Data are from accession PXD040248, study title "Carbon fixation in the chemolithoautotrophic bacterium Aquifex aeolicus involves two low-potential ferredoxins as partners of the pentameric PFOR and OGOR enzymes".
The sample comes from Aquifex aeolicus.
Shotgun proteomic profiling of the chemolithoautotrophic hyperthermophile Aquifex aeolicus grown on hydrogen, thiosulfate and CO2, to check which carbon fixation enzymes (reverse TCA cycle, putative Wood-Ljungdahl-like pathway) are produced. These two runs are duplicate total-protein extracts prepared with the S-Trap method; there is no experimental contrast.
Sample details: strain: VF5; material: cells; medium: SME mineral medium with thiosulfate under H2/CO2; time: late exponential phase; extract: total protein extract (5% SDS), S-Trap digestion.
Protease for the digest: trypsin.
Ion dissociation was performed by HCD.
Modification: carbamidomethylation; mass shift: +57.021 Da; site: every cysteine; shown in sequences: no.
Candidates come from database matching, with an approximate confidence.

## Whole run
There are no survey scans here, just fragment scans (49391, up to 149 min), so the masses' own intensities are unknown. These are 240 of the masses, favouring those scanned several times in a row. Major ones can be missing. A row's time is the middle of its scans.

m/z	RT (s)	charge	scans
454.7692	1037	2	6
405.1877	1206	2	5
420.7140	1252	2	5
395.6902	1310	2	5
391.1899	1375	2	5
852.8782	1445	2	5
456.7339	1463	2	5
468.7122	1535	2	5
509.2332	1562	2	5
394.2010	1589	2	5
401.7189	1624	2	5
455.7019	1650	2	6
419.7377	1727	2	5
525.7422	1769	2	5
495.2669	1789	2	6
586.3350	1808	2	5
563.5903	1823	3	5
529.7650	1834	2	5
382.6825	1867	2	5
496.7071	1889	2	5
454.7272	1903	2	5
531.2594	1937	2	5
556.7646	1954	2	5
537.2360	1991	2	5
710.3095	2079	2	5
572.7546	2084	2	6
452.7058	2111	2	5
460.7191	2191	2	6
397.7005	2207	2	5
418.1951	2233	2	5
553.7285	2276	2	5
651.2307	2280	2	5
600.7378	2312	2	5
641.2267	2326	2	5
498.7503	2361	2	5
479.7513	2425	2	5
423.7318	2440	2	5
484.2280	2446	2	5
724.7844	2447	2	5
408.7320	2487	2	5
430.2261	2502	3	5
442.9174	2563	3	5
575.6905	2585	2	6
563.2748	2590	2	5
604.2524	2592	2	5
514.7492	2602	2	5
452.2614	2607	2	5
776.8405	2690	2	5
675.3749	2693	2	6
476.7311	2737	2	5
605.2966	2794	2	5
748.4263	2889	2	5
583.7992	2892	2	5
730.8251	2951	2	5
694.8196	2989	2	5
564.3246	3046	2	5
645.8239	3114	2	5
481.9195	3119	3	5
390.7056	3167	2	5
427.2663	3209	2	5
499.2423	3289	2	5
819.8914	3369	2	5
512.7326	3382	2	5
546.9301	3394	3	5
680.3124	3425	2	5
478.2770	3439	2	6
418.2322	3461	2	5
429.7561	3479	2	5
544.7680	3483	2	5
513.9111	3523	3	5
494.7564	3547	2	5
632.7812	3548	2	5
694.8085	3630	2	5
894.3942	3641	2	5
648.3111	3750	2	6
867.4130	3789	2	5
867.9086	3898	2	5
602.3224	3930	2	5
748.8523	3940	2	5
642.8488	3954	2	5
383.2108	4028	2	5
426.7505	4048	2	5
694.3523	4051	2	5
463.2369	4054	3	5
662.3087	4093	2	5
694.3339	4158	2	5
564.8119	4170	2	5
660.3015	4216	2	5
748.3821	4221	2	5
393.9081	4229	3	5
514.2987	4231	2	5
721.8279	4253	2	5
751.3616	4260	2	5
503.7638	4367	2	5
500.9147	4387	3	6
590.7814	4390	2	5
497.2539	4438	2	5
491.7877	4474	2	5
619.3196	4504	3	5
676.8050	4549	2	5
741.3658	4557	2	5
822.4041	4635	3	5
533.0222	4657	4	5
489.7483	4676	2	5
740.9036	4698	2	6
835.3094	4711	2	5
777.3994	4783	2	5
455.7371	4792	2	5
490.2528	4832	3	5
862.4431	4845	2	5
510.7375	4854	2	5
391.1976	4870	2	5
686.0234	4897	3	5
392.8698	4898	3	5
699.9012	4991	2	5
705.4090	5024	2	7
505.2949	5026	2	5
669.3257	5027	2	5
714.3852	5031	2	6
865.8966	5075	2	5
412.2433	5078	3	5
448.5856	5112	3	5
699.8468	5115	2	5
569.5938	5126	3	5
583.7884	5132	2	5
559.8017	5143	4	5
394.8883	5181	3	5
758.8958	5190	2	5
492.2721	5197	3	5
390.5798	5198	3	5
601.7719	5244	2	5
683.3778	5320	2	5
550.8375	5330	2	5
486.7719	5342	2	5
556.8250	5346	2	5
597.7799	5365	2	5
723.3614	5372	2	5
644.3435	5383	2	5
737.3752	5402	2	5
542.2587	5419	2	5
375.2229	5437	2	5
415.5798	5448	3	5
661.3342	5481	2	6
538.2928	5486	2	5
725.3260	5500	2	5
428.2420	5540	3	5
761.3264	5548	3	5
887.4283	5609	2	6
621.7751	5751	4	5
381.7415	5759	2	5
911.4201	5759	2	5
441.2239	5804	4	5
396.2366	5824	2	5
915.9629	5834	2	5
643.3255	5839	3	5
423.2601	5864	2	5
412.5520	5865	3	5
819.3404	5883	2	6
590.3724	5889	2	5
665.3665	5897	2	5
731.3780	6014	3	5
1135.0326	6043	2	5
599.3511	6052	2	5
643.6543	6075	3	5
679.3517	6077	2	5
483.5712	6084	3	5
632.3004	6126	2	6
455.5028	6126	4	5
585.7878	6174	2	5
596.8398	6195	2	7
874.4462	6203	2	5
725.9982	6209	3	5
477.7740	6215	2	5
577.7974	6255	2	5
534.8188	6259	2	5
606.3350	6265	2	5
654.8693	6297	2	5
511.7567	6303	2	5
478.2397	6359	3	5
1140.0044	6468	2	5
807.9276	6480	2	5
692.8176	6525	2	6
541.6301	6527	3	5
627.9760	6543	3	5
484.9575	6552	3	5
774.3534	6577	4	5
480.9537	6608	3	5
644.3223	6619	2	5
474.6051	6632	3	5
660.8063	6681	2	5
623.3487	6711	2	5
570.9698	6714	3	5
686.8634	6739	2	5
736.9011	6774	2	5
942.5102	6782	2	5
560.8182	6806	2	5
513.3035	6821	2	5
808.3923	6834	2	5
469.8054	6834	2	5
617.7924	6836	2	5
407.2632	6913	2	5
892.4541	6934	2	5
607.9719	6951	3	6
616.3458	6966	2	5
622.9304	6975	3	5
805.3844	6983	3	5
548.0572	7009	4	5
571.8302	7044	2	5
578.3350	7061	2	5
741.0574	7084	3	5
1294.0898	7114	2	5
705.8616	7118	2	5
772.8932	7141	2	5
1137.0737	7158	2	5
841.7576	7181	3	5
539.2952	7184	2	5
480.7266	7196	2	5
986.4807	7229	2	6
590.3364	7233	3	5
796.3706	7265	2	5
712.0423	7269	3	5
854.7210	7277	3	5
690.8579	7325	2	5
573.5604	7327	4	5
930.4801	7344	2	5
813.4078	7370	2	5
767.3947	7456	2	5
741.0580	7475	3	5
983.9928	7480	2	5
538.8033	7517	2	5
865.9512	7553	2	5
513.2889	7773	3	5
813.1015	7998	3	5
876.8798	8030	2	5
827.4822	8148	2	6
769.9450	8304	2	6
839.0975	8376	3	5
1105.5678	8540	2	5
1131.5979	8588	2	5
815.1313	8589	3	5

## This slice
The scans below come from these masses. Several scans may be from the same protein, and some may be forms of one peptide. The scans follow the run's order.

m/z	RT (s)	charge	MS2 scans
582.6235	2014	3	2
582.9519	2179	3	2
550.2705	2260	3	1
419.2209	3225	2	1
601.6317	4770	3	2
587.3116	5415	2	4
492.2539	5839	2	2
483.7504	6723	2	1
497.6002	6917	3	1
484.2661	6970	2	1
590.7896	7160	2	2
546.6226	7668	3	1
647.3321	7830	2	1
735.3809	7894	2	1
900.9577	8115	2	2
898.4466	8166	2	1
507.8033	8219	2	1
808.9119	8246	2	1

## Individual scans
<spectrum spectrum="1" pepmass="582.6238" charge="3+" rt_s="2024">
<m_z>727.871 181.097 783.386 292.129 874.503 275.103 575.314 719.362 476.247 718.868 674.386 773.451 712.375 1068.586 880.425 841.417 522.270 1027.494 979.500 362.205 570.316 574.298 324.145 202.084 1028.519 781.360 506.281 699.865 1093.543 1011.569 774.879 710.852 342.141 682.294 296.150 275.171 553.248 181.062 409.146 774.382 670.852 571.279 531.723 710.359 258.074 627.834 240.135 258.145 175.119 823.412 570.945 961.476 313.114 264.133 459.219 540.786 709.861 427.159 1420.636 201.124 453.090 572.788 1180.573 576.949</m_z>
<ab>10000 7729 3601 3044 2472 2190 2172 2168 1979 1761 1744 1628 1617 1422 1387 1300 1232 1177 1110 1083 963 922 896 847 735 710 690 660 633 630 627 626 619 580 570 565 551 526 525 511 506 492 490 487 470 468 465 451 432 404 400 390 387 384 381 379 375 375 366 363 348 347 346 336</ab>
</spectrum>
Peak assignments: y2 +QK (275.171) | y3 +S (362.205) | y4 +N (476.247) | y5 +V (575.314) | y6 +V (674.386) | y7 +V (773.451) | y8 +T (874.503) | y9 +H (1011.569) | y9²⁺ (506.281) | y10 +G (1068.586) | y11²⁺ +A (570.316) | y13²⁺ +SN (670.852) | y15²⁺ +GG (727.871) | b2 +YQ (292.129) | y2-NH3 (258.145) | y4-NH3 (459.219) | y15-H2O²⁺ (718.868) | y15-NH3²⁺ (719.362) | y16-NH3²⁺ (783.386) | b2-NH3 (275.103) | a2 (264.133) | precursor-NH3³⁺ (576.949) | int. TV (201.124) | int. SN (202.084)
Rank 1: YQGGSNAGHTVVVNSQK, probability 0.99
From: Adenylosuccinate synthetase (purA, O67321)

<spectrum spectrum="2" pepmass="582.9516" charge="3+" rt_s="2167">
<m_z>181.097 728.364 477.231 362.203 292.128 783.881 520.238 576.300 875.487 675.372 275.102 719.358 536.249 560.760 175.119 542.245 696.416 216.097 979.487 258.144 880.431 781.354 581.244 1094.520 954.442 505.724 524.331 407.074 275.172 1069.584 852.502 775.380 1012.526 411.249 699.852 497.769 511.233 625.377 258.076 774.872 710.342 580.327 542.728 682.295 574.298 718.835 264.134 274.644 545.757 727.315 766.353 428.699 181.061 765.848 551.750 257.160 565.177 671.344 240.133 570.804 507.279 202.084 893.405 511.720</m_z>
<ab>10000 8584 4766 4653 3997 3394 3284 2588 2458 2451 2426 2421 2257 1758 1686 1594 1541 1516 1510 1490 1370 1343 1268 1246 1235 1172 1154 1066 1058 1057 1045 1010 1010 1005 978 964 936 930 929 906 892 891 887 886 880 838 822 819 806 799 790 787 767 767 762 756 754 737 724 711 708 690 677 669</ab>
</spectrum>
Relative to scan 1, this peptide measures about 0.98 Da heavier. The peaks in common include that scan's b2, y2 and y3. Moved by the same mass, divided by the ion's charge: that scan's y4 to 477.231, y5 to 576.300, y6 to 675.372, y8 to 875.487, y11²⁺ to 570.804.
Peak assignments: y2 +QK (275.172) | y3 +S (362.203) | y4 +N[Deamidated] (477.231) | y5 +V (576.300) | y6 +V (675.372) | y8 +TV (875.487) | y11²⁺ +AGH (570.804) | y13²⁺ +SN (671.344) | y14²⁺ +G (699.852) | y15²⁺ +G (728.364) | b2 +YQ (292.128) | y2-H2O (257.160) | y2-NH3 (258.144) | y9-H2O²⁺ (497.769) | y15-H2O²⁺ (719.358) | y16-NH3²⁺ (783.881) | b2-NH3 (275.102) | a2 (264.134) | int. SN (202.084) | int. SQ (216.097)
Rank 1: YQGGSNAGHTVVVN[Deamidated]SQK, probability 0.99
From: Adenylosuccinate synthetase (purA, O67321)

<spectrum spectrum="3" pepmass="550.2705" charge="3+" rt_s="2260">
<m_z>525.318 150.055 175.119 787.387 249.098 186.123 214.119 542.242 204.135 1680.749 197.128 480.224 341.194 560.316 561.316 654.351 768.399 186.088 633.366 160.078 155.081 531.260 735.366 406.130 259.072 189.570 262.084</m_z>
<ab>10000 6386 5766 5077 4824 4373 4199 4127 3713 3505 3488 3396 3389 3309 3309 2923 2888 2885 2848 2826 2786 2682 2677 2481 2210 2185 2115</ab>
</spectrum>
Peak assignments: nothing assigned
Rank 1: unknown

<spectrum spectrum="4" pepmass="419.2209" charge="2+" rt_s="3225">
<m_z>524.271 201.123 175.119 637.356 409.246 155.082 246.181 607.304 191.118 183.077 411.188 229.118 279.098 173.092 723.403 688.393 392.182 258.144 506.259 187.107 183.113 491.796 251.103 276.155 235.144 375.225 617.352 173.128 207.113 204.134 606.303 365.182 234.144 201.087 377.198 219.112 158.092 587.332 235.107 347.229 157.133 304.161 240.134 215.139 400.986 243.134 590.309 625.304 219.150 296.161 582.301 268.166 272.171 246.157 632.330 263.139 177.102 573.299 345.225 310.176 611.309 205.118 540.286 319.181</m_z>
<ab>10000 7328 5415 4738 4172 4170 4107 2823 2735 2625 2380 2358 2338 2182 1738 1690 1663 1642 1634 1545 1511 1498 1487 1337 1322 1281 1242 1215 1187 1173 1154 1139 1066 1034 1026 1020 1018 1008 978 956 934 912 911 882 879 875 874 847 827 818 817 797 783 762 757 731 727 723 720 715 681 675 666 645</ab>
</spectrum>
Peak assignments: y2 +VK (246.181) | y3 +Y (409.246) | y4 +D (524.271) | y5 +L (637.356) | y5²⁺ (319.181) | b2 +EA (201.087) | y4-H2O (506.259) | y5-H2O²⁺ (310.176) | b2-H2O (183.077) | b3-H2O (296.161) | b4-H2O (411.188) | a2 (173.092) | int. LDY (392.182)
Rank 1: EALDYVK, probability 0.95
From: Adenylosuccinate synthetase (purA, O67321)

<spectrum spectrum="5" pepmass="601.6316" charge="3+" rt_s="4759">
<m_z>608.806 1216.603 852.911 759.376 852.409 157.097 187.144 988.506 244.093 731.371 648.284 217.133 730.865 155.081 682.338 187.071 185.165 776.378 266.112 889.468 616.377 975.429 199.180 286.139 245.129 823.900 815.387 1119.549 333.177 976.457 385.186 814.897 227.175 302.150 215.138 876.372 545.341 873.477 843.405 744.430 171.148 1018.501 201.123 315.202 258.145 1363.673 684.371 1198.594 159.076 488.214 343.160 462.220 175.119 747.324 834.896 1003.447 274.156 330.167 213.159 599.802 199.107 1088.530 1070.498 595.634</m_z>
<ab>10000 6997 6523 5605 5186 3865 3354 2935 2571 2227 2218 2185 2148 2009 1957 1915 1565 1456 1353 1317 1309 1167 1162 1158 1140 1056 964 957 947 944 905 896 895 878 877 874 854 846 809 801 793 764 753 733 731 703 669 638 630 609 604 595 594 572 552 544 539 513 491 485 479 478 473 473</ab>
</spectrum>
Peak assignments: y3 +GEK (333.177) | y4 +E (462.220) | y6 +GE (648.284) | y7 +K (776.378) | y8 +L (889.468) | y9 +E (1018.501) | y10 +T (1119.549) | y11 +P (1216.603) | y11²⁺ (608.806) | y12 +F (1363.673) | y12²⁺ (682.338) | y13²⁺ +P (730.865) | y14²⁺ +G (759.376) | y15²⁺ +E (823.900) | y16²⁺ +G (852.409) | b2 +VG (157.097) | b3 +E (286.139) | b4 +G (343.160) | y11-H2O (1198.594) | y11-H2O²⁺ (599.802) | y15-H2O²⁺ (814.897) | y15-NH3²⁺ (815.387) | y16-H2O²⁺ (843.405) | a3 (258.145) | precursor-H2O³⁺ (595.634) | int. GP (155.081) | int. GE-CO (159.076) | int. GE (187.071) | int. PT (199.107) | int. PF-CO (217.133) | int. GEG (244.093) | int. PF (245.129) | int. GPF (302.150) | y13²⁺ 13C (731.371) | y16²⁺ 13C (852.911)
Rank 1: VGEGPFPTELKGEEGEK, probability 0.99
From: Adenylosuccinate synthetase (purA, O67321)

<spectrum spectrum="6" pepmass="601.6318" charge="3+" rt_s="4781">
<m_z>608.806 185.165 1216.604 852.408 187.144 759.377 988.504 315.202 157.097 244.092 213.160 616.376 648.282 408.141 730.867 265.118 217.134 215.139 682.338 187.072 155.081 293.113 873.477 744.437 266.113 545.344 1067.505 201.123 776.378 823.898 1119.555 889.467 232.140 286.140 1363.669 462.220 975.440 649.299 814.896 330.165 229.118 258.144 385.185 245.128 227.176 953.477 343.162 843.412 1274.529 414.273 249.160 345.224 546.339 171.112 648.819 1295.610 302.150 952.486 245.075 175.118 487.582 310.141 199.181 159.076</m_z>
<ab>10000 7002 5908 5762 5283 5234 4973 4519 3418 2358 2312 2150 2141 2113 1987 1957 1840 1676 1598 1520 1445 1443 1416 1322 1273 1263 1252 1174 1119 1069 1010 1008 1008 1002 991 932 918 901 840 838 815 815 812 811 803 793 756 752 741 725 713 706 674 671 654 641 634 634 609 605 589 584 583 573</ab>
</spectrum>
Same precursor as scan 5 and at about the same time. Recurring here: that scan's y11, y11²⁺, y12, y12²⁺, y13²⁺, y14²⁺, y15²⁺ and y16²⁺.
Peak assignments: y4 (462.220) | y6 +GE (648.282) | y7 +K (776.378) | y8 +L (889.467) | y10 +TE (1119.555) | y11 +P (1216.604) | y11²⁺ (608.806) | y12 +F (1363.669) | y12²⁺ (682.338) | y13²⁺ +P (730.867) | y14²⁺ +G (759.377) | y15²⁺ +E (823.898) | y16²⁺ +G (852.408) | b2 +VG (157.097) | b3 +E (286.140) | b4 +G (343.162) | y15-H2O²⁺ (814.896) | y16-H2O²⁺ (843.412) | a3 (258.144) | int. GP (155.081) | int. GE-CO (159.076) | int. GE (187.072) | int. PF-CO (217.134) | int. GEG (244.092) | int. PF (245.128) | int. GPF (302.150)
Rank 1: VGEGPFPTELKGEEGEK, probability 0.99
From: Adenylosuccinate synthetase (purA, O67321)

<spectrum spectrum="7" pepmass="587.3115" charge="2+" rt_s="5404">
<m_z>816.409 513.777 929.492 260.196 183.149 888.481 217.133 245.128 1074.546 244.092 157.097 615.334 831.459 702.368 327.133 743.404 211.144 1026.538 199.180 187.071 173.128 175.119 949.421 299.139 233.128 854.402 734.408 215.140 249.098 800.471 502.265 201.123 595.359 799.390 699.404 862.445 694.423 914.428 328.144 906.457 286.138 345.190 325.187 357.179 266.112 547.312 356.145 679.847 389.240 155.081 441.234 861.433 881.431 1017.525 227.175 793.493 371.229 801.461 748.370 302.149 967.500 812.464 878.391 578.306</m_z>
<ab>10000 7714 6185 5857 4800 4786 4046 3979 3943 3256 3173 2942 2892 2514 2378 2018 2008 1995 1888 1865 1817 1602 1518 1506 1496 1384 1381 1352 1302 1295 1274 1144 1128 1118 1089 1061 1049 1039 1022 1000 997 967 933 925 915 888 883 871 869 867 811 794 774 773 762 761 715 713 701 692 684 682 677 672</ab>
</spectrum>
Against scan 5, this peptide measures about 629.26 Da lighter. Recurring here: scan 5's b2 and b3. Shifted by that mass: scan 5's y8 to 260.196 (y2 here), y9 to 389.240 (y3 here), y12 to 734.408 (y6 here).
Peak assignments: y2 +LK (260.196) | y3 +E (389.240) | y6 +FPT (734.408) | y7 +P (831.459) | y8 +G (888.481) | y9 +E (1017.525) | y10 +G (1074.546) | b2 +VG (157.097) | b3 +E (286.138) | b9 (914.428) | y3-H2O (371.229) | precursor-H2O²⁺ (578.306) | int. GEG (244.092) | int. GPF (302.149) | int. PTEL (441.234)
Rank 1: VGEGPFPTELK, probability 0.99
From: Adenylosuccinate synthetase (purA, O67321)

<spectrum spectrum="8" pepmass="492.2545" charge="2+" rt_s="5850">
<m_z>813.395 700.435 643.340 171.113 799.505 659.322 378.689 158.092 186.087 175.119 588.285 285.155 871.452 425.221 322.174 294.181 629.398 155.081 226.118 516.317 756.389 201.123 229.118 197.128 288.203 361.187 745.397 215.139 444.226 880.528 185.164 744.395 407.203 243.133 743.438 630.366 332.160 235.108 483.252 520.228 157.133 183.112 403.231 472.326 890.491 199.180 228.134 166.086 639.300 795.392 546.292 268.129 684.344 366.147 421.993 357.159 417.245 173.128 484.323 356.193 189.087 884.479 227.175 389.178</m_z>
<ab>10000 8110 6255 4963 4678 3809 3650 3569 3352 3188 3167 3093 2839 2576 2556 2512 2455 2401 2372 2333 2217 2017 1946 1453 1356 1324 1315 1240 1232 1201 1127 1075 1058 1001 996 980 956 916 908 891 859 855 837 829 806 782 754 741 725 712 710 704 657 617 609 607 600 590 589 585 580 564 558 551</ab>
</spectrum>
Peak assignments: y2 +FK (294.181) | y3 +M (425.221) | y4 +Y (588.285) | y5 +A (659.322) | y6²⁺ +P (378.689) | y7 +G (813.395) | y7²⁺ (407.203) | b2 +GI (171.113) | b3 +G (228.134) | precursor-H2O²⁺ (483.252) | int. GPA (226.118) | int. PAY (332.160) | int. AYM (366.147) | int. GPAY (389.178)
Rank 1: GIGPAYMFK, probability 0.99
From: Adenylosuccinate synthetase (purA, O67321)
Probably mixed in: NAVAIILDR, 2+, precursor 492.80. Ions: y1 (175.119) | b2 (186.087) | b3 (285.155) | b4 (356.193) | y3 (403.231) | y4 (516.317) | y5 (629.398) | y6 (700.435) | y7 (799.505)

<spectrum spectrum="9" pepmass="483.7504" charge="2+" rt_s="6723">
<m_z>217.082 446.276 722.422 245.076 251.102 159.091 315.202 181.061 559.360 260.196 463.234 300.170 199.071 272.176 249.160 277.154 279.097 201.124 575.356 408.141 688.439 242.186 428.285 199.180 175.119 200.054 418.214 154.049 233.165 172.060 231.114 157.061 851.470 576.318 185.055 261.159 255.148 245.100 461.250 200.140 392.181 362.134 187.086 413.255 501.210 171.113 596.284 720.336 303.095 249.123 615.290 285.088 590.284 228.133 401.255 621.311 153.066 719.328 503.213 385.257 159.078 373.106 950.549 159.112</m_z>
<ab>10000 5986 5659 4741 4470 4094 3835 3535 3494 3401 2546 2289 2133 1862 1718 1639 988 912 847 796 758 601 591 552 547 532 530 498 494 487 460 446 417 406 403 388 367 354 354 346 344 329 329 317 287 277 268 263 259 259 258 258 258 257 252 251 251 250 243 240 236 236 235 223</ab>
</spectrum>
Peak assignments: y2 +LK (260.196) | y3 +W (446.276) | y4 +I (559.360) | y5 +Y (722.422) | y6 +E (851.470) | b2 +DE (245.076) | b3 +Y (408.141) | y2-H2O (242.186) | b4-H2O (503.213) | a2 (217.082) | int. YI-CO (249.160) | int. IW-CO (272.176) | int. YI (277.154) | int. IW (300.170) | int. IWL (413.255) | int. YIW (463.234) | int. YIWL (576.318) | immonium W (159.091)
Rank 1: DEYIWLK, probability 0.98
From: Adenylosuccinate synthetase (purA, O67321)

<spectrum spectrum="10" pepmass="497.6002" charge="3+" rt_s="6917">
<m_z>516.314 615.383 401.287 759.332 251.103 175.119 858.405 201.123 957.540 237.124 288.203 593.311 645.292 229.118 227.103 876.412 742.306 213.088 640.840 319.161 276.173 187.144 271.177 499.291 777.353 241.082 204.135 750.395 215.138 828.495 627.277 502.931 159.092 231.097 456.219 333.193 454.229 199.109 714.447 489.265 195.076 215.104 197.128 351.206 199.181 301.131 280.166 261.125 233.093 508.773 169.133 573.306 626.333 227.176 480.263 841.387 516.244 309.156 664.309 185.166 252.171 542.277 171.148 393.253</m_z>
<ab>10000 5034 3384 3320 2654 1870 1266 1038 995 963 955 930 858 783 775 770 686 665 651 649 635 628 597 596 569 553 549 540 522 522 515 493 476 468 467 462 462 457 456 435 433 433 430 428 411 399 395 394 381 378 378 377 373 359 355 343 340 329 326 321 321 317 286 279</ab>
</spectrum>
Peak assignments: y1 +R (175.119) | y2 +L (288.203) | y3 +L (401.287) | y4 +D (516.314) | y5 +V (615.383) | y6 +V (714.447) | y7 +N (828.495) | y8 +E (957.540) | b7 (876.412) | y2-NH3 (271.177) | y4-NH3 (499.291) | b2-H2O (241.082) | b4-H2O (516.244) | b5-H2O (645.292) | b6-H2O (759.332) | b7-H2O (858.405) | a2 (231.097) | int. LL-CO (199.181) | int. DL-CO (201.123) | int. VD (215.104) | int. LL (227.176) | int. DL (229.118) | int. FK (276.173)
Rank 1: EEFKENVVDLLR, probability 0.99
From: Adenylosuccinate synthetase (purA, O67321)

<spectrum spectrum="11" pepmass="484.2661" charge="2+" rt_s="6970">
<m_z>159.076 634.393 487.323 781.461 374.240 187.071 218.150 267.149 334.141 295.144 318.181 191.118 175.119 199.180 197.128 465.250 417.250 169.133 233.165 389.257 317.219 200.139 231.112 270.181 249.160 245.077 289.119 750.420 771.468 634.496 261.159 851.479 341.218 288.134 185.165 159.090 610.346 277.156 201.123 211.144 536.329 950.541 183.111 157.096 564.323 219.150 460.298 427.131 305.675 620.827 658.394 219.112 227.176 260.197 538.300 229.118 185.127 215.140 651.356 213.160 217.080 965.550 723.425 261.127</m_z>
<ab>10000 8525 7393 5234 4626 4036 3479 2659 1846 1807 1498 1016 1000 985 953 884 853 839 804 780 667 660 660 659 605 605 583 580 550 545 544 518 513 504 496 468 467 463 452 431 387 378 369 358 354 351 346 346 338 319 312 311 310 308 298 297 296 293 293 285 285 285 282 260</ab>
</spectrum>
Peak assignments: y2 +AK (218.150) | y3 +V (317.219) | y4 +G (374.240) | y5 +L (487.323) | y6 +F (634.393) | y7 +F (781.461) | b2 +DA (187.071) | b3 +F (334.141) | y2-H2O (200.139) | y2-NH3 (201.123) | a2 (159.076) | int. GV (157.096) | int. AF-CO (191.118) | int. AF (219.112) | int. FL-CO (233.165) | int. FL (261.159) | int. FF-CO (267.149) | int. LGV (270.181) | int. FF (295.144) | int. FLG (318.181) | int. LGVA (341.218) | int. FLGV (417.250) | int. FFLG (465.250)
Rank 1: DAFFLGVAK, probability 0.99
From: Adenylosuccinate synthetase (purA, O67321)

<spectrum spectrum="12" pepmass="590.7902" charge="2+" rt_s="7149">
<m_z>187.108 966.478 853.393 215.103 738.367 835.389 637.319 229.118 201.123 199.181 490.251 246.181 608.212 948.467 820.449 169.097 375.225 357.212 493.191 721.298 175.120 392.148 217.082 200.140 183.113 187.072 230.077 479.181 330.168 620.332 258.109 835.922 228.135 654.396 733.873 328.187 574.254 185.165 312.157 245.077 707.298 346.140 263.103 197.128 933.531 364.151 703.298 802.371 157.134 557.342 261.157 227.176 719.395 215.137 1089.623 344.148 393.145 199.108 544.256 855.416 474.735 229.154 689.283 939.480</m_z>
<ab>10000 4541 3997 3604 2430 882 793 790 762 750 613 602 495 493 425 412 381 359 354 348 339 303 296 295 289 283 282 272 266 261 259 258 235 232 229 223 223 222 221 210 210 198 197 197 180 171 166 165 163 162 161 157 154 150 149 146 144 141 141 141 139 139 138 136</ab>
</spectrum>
Peak assignments: y2 +VK (246.181) | y3 +E (375.225) | y4 +D (490.251) | y5 +F (637.319) | y6 +T (738.367) | y7 +D (853.393) | y8 +L (966.478) | b2 +DV (215.103) | b3 +L (328.187) | b5 +DT (544.256) | y2-NH3 (229.154) | y3-H2O (357.212) | y7-H2O (835.389) | y8-H2O (948.467) | y8-H2O²⁺ (474.735) | a2 (187.108) | int. LD-CO (201.123) | int. DT (217.082) | int. LD (229.118) | int. DE (245.077) | int. FD (263.103) | int. LDT-H2O (312.157) | int. LDT (330.168) | int. DEV (344.148) | int. DTF-H2O (346.140) | int. DTF (364.151) | int. FDE (392.148) | int. TFDE (493.191)
Rank 1: DVLDTFDEVK, probability 0.99
From: Adenylosuccinate synthetase (purA, O67321)

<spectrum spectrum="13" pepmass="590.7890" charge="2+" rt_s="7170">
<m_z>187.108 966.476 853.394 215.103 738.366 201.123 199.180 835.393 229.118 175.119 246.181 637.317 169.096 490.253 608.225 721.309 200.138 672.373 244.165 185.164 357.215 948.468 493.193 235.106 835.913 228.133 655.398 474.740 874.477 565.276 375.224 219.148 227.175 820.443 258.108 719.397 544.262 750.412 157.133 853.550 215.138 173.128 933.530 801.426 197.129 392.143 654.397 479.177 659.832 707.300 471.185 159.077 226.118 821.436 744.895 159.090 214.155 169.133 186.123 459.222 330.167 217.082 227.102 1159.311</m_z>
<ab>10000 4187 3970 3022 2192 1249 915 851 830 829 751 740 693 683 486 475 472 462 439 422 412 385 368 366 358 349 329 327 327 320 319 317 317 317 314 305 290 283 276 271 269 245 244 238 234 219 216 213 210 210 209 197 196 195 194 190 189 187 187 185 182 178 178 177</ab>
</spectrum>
The same precursor as scan 12 and at about the same time. Recurring here: scan 12's b5, y2, y3, y4, y5, y6, y7 and y8.
Peak assignments: y2 +VK (246.181) | y3 +E (375.224) | y4 +D (490.253) | y5 +F (637.317) | y6 +T (738.366) | y7 +D (853.394) | y8 +L (966.476) | b2 +DV (215.103) | b5 +LDT (544.262) | y3-H2O (357.215) | y8-H2O (948.468) | y8-H2O²⁺ (474.740) | a2 (187.108) | int. LD-CO (201.123) | int. DT (217.082) | int. LD (229.118) | int. LDT (330.167) | int. FDE (392.143) | int. DTFD (479.177) | int. TFDE (493.193)
Rank 1: DVLDTFDEVK, probability 0.99
From: Adenylosuccinate synthetase (purA, O67321)

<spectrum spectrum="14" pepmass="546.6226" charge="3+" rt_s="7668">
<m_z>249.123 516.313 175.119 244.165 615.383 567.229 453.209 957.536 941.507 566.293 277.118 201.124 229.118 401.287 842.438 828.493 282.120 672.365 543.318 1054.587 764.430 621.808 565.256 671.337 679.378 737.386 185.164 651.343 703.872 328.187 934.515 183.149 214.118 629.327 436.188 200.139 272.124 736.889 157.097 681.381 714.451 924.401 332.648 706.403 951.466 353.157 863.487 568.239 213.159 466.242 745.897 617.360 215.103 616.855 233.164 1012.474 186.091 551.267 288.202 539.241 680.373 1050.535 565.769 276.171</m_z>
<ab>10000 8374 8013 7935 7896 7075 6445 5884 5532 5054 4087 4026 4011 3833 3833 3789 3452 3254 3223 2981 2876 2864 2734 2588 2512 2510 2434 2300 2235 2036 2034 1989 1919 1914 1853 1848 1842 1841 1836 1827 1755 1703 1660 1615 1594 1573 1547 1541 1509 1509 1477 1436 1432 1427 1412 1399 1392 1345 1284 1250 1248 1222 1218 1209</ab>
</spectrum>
Compared with scan 10, this peptide measures about 147.07 Da heavier. Recurring here: scan 10's y1, y2, y3, y4, y5, y6, y7 and y8.
Peak assignments: y1 +R (175.119) | y2 +L (288.202) | y3 +L (401.287) | y4 +D (516.313) | y5 +V (615.383) | y6 +V (714.451) | y7 +N (828.493) | y8 +E (957.536) | y9²⁺ +K (543.318) | y10²⁺ +F (616.855) | y11²⁺ +E (681.381) | y12²⁺ +E (745.897) | b2 +FE (277.118) | b7 (924.401) | y11-H2O²⁺ (672.365) | y12-H2O²⁺ (736.889) | y12-NH3²⁺ (737.386) | b5-NH3²⁺ (332.648) | a2 (249.123) | int. VDL (328.187) | y10²⁺ 13C (617.360)
Rank 1: FEEFKENVVDLLR, probability 0.99
From: Adenylosuccinate synthetase (purA, O67321)

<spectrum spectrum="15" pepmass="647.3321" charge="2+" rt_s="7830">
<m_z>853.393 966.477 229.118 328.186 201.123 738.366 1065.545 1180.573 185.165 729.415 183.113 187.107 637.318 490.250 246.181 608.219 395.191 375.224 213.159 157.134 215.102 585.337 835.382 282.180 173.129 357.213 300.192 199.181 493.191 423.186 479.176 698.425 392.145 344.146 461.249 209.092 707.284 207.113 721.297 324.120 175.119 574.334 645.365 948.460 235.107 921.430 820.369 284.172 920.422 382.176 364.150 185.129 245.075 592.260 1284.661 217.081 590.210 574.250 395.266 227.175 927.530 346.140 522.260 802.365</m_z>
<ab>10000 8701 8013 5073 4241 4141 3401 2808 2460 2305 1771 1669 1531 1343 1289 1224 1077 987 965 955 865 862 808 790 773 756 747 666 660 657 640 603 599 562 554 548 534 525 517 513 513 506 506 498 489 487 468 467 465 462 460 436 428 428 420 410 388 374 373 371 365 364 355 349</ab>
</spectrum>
Relative to scan 12, the neutral mass is about 113.08 Da heavier. Recurring here: scan 12's y2, y3, y4, y5, y6, y7 and y8. Shifted by that mass: that scan's b2 to 328.186 (b3 here).
Peak assignments: y2 +VK (246.181) | y3 +E (375.224) | y4 +D (490.250) | y5 +F (637.318) | y6 +T (738.366) | y7 +D (853.393) | y8 +L (966.477) | y9 +V (1065.545) | y10 +D (1180.573) | b2 +LD (229.118) | b3 +V (328.186) | y3-H2O (357.213) | y7-H2O (835.382) | y8-H2O (948.460) | a2 (201.123) | a3 (300.192) | int. VL-CO (185.165) | int. DV-CO (187.107) | int. VL (213.159) | int. DV (215.102) | int. DT (217.081) | int. DE (245.075) | int. DEV (344.146) | int. DTF-H2O (346.140) | int. DTF (364.150) | int. FDE (392.145) | int. DTFD (479.176) | int. TFDE (493.191)
Rank 1: LDVLDTFDEVK, probability 0.99
From: Adenylosuccinate synthetase (purA, O67321)

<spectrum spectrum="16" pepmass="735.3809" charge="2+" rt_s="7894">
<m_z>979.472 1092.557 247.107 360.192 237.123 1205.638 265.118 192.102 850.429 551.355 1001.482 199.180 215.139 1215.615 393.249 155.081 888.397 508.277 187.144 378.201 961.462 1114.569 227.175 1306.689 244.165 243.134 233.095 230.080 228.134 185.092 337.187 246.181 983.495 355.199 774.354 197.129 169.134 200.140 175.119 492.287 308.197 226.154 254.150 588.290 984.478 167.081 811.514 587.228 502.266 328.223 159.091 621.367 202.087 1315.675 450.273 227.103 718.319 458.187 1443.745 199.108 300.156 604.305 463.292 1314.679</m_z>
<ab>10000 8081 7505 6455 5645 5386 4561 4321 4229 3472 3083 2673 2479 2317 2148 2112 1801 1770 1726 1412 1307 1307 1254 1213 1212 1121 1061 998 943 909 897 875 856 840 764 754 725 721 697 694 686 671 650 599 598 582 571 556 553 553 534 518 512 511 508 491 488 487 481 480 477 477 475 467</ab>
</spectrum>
Peak assignments: y2 +VK (246.181) | y3 +F (393.249) | y4 +D (508.277) | y7 +DNL (850.429) | y8 +E (979.472) | y9 +L (1092.557) | y10 +L (1205.638) | y11 +T (1306.689) | b2 +YT (265.118) | b3 +L (378.201) | y8-H2O (961.462) | b2-H2O (247.107) | b3-H2O (360.192) | a2 (237.123) | int. TL-CO (187.144) | int. TL-H2O (197.129) | int. LL-CO (199.180) | int. NL-CO (200.140) | int. TL (215.139) | int. LL (227.175) | int. NL (228.134) | int. LE (243.134) | int. TLL (328.223) | int. DNLD (458.187)
Rank 1: YTLLEDNLDFVK, probability 0.99
From: Adenylosuccinate synthetase (purA, O67321)

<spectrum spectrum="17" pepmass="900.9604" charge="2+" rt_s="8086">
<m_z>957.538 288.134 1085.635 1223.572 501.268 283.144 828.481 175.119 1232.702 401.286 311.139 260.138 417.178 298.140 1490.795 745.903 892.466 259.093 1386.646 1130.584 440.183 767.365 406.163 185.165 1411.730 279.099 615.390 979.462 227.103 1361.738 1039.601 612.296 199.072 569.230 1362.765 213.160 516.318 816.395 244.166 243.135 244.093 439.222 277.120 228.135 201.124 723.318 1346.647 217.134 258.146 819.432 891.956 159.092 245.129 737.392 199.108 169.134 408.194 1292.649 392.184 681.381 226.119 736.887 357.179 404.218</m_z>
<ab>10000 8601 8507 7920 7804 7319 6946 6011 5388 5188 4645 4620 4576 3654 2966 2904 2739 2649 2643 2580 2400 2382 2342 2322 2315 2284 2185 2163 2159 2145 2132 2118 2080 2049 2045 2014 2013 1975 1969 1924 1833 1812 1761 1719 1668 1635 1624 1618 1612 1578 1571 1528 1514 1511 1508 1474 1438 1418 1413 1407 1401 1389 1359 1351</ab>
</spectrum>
Against scan 14, the neutral mass is about 163.06 Da heavier. Shared peaks include scan 14's y1, y3, y4, y5, y7, y8, y11²⁺ and y12²⁺. Moved by the same mass: scan 14's b2 to 440.183 (b3 here).
Peak assignments: y1 +R (175.119) | y3 +LL (401.286) | y4 +D (516.318) | y5 +V (615.390) | y7 +NV (828.481) | y8 +E (957.538) | y9 +K (1085.635) | y10 +F (1232.702) | y11 +E (1361.738) | y11²⁺ (681.381) | y12 +E (1490.795) | y12²⁺ (745.903) | y13²⁺ +F (819.432) | b2 +YF (311.139) | b3 +E (440.183) | b4 +E (569.230) | y12-H2O²⁺ (736.887) | y12-NH3²⁺ (737.392) | a2 (283.144) | precursor-H2O²⁺ (891.956) | precursor-NH3²⁺ (892.466) | int. EN (244.093) | int. KE (258.146) | int. EE (259.093) | int. FE (277.120) | int. FEE (406.163)
Rank 1: YFEEFKENVVDLLR, probability 0.99
From: Adenylosuccinate synthetase (purA, O67321)

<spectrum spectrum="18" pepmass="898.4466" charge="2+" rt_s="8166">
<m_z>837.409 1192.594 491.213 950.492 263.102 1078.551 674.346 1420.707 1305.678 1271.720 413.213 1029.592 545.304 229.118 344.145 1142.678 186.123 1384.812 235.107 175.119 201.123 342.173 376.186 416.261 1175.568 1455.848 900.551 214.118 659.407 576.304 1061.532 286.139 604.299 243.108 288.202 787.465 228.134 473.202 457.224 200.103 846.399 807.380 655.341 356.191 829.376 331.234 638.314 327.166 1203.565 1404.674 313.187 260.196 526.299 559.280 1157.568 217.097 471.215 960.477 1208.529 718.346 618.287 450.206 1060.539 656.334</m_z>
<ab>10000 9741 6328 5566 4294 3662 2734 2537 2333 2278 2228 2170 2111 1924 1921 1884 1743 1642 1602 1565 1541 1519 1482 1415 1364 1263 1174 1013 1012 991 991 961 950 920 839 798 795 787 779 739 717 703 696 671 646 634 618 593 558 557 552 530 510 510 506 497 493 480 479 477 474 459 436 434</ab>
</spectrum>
Peak assignments: y1 +R (175.119) | y2 +L (288.202) | y3 +Q (416.261) | y4 +E (545.304) | y5 +E (674.346) | y6 +Y (837.409) | y7 +I (950.492) | y8 +Q (1078.551) | y9 +N (1192.594) | y10 +I (1305.678) | y11 +D (1420.707) | b2 +FD (263.102) | b3 +L (376.186) | b4 +D (491.213) | b5 +I (604.299) | b6 +N (718.346) | b7 +Q (846.399) | y5-H2O (656.334) | y8-H2O (1060.539) | y8-NH3 (1061.532) | y9-NH3 (1175.568) | b4-H2O (473.202) | b7-NH3 (829.376) | a2 (235.107) | a5 (576.304) | int. DL-CO (201.123) | int. IN (228.134) | int. DL (229.118) | int. NQ (243.108) | int. DLD (344.145) | int. INQ (356.191)
Rank 1: FDLDINQIYEEQLR, probability 0.99
From: Adenylosuccinate synthetase (purA, O67321)

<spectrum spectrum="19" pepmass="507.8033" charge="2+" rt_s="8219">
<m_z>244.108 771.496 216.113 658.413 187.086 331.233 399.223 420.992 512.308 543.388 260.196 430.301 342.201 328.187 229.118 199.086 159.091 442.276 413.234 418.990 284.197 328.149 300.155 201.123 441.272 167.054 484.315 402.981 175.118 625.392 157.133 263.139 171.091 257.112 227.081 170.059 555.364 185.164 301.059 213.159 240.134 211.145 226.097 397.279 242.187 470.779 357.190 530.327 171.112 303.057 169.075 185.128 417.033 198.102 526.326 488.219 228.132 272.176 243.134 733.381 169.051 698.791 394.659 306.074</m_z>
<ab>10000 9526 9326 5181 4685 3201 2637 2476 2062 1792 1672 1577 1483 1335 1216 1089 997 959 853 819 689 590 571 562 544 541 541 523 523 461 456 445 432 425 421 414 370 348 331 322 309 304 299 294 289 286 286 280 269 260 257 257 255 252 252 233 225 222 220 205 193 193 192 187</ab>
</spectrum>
Peak assignments: y2 +LK (260.196) | y3 +A (331.233) | y4 +V (430.301) | y5 +L (543.388) | y6 +D (658.413) | y7 +L (771.496) | b2 +GW (244.108) | b3 +L (357.190) | y2-H2O (242.187) | y8-NH3²⁺ (470.779) | b2-H2O (226.097) | a2 (216.113) | int. AL-CO (157.133) | int. VA (171.112) | int. AL (185.128) | int. LV-CO (185.164) | int. LD-CO (201.123) | int. LV (213.159) | int. LD (229.118) | int. LVA (284.197) | int. DLV (328.187) | int. LDL (342.201) | int. LVAL (397.279) | int. DLVA (399.223) | int. LDLV (441.272) | immonium W (159.091)
Rank 1: GWLDLVALK, probability 0.99
From: Adenylosuccinate synthetase (purA, O67321)

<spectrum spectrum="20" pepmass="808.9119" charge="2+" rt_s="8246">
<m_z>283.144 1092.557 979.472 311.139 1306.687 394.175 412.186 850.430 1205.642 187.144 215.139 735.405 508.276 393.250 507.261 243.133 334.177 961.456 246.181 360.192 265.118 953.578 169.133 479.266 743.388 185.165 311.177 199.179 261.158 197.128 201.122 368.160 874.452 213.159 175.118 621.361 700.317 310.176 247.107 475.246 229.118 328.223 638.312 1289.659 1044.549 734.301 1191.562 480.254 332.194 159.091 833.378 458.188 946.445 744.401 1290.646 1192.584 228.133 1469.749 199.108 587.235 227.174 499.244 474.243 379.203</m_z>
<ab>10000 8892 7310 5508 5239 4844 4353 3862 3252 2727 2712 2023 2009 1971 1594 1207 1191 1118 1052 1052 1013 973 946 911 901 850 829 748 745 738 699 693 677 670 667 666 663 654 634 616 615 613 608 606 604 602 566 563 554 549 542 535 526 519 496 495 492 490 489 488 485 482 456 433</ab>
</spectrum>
Against scan 16, this peptide measures about 147.06 Da heavier. The peaks in common include scan 16's y2, y3, y4, y7, y8, y9, y10 and y11. Moved by the same mass: scan 16's b2 to 412.186 (b3 here).
Peak assignments: y2 +VK (246.181) | y3 +F (393.250) | y4 +D (508.276) | y5 +L (621.361) | y6 +N (735.405) | y7 +D (850.430) | y8 +E (979.472) | y9 +L (1092.557) | y10 +L (1205.642) | y11 +T (1306.687) | y12 +Y (1469.749) | b2 +FY (311.139) | b3 +T (412.186) | y8-H2O (961.456) | y11-NH3 (1289.659) | b3-H2O (394.175) | b4-H2O (507.261) | a2 (283.144) | int. TL-CO (187.144) | int. TL-H2O (197.128) | int. LL-CO (199.179) | int. LD-CO (201.122) | int. TL (215.139) | int. LL (227.174) | int. NL (228.133) | int. LD (229.118) | int. LE (243.133) | int. YT-H2O (247.107) | int. YT (265.118) | int. TLL (328.223) | int. DNLD (458.188)
Rank 1: FYTLLEDNLDFVK, probability 0.99
From: Adenylosuccinate synthetase (purA, O67321)

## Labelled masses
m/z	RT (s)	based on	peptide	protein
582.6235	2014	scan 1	YQGGSNAGHTVVVNSQK	purA
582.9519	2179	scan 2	YQGGSNAGHTVVVN[Deamidated]SQK	purA
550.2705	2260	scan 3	unassigned	-
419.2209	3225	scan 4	EALDYVK	purA
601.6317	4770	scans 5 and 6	VGEGPFPTELKGEEGEK	purA
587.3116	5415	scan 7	VGEGPFPTELK	purA
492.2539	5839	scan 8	GIGPAYMFK	purA
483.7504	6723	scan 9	DEYIWLK	purA
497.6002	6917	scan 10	EEFKENVVDLLR	purA
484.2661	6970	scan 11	DAFFLGVAK	purA
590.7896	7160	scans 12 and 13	DVLDTFDEVK	purA
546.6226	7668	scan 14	FEEFKENVVDLLR	purA
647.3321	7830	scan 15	LDVLDTFDEVK	purA
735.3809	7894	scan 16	YTLLEDNLDFVK	purA
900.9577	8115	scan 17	YFEEFKENVVDLLR	purA
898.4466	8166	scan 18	FDLDINQIYEEQLR	purA
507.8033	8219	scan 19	GWLDLVALK	purA
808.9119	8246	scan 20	FYTLLEDNLDFVK	purA

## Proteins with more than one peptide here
- Scans 1, 2, 4, 5, 6, 7, 8, 9, 10, 11, 12, 13, 14, 15, 16, 17, 18, 19 and 20: 16 peptides of Adenylosuccinate synthetase (purA, O67321). These scans cover residues 33-49, 129-137, 154-166, 177-204, 256-264, 270-286, 305-313, 329-339, 390-396 and 416-422 of its 432 residues.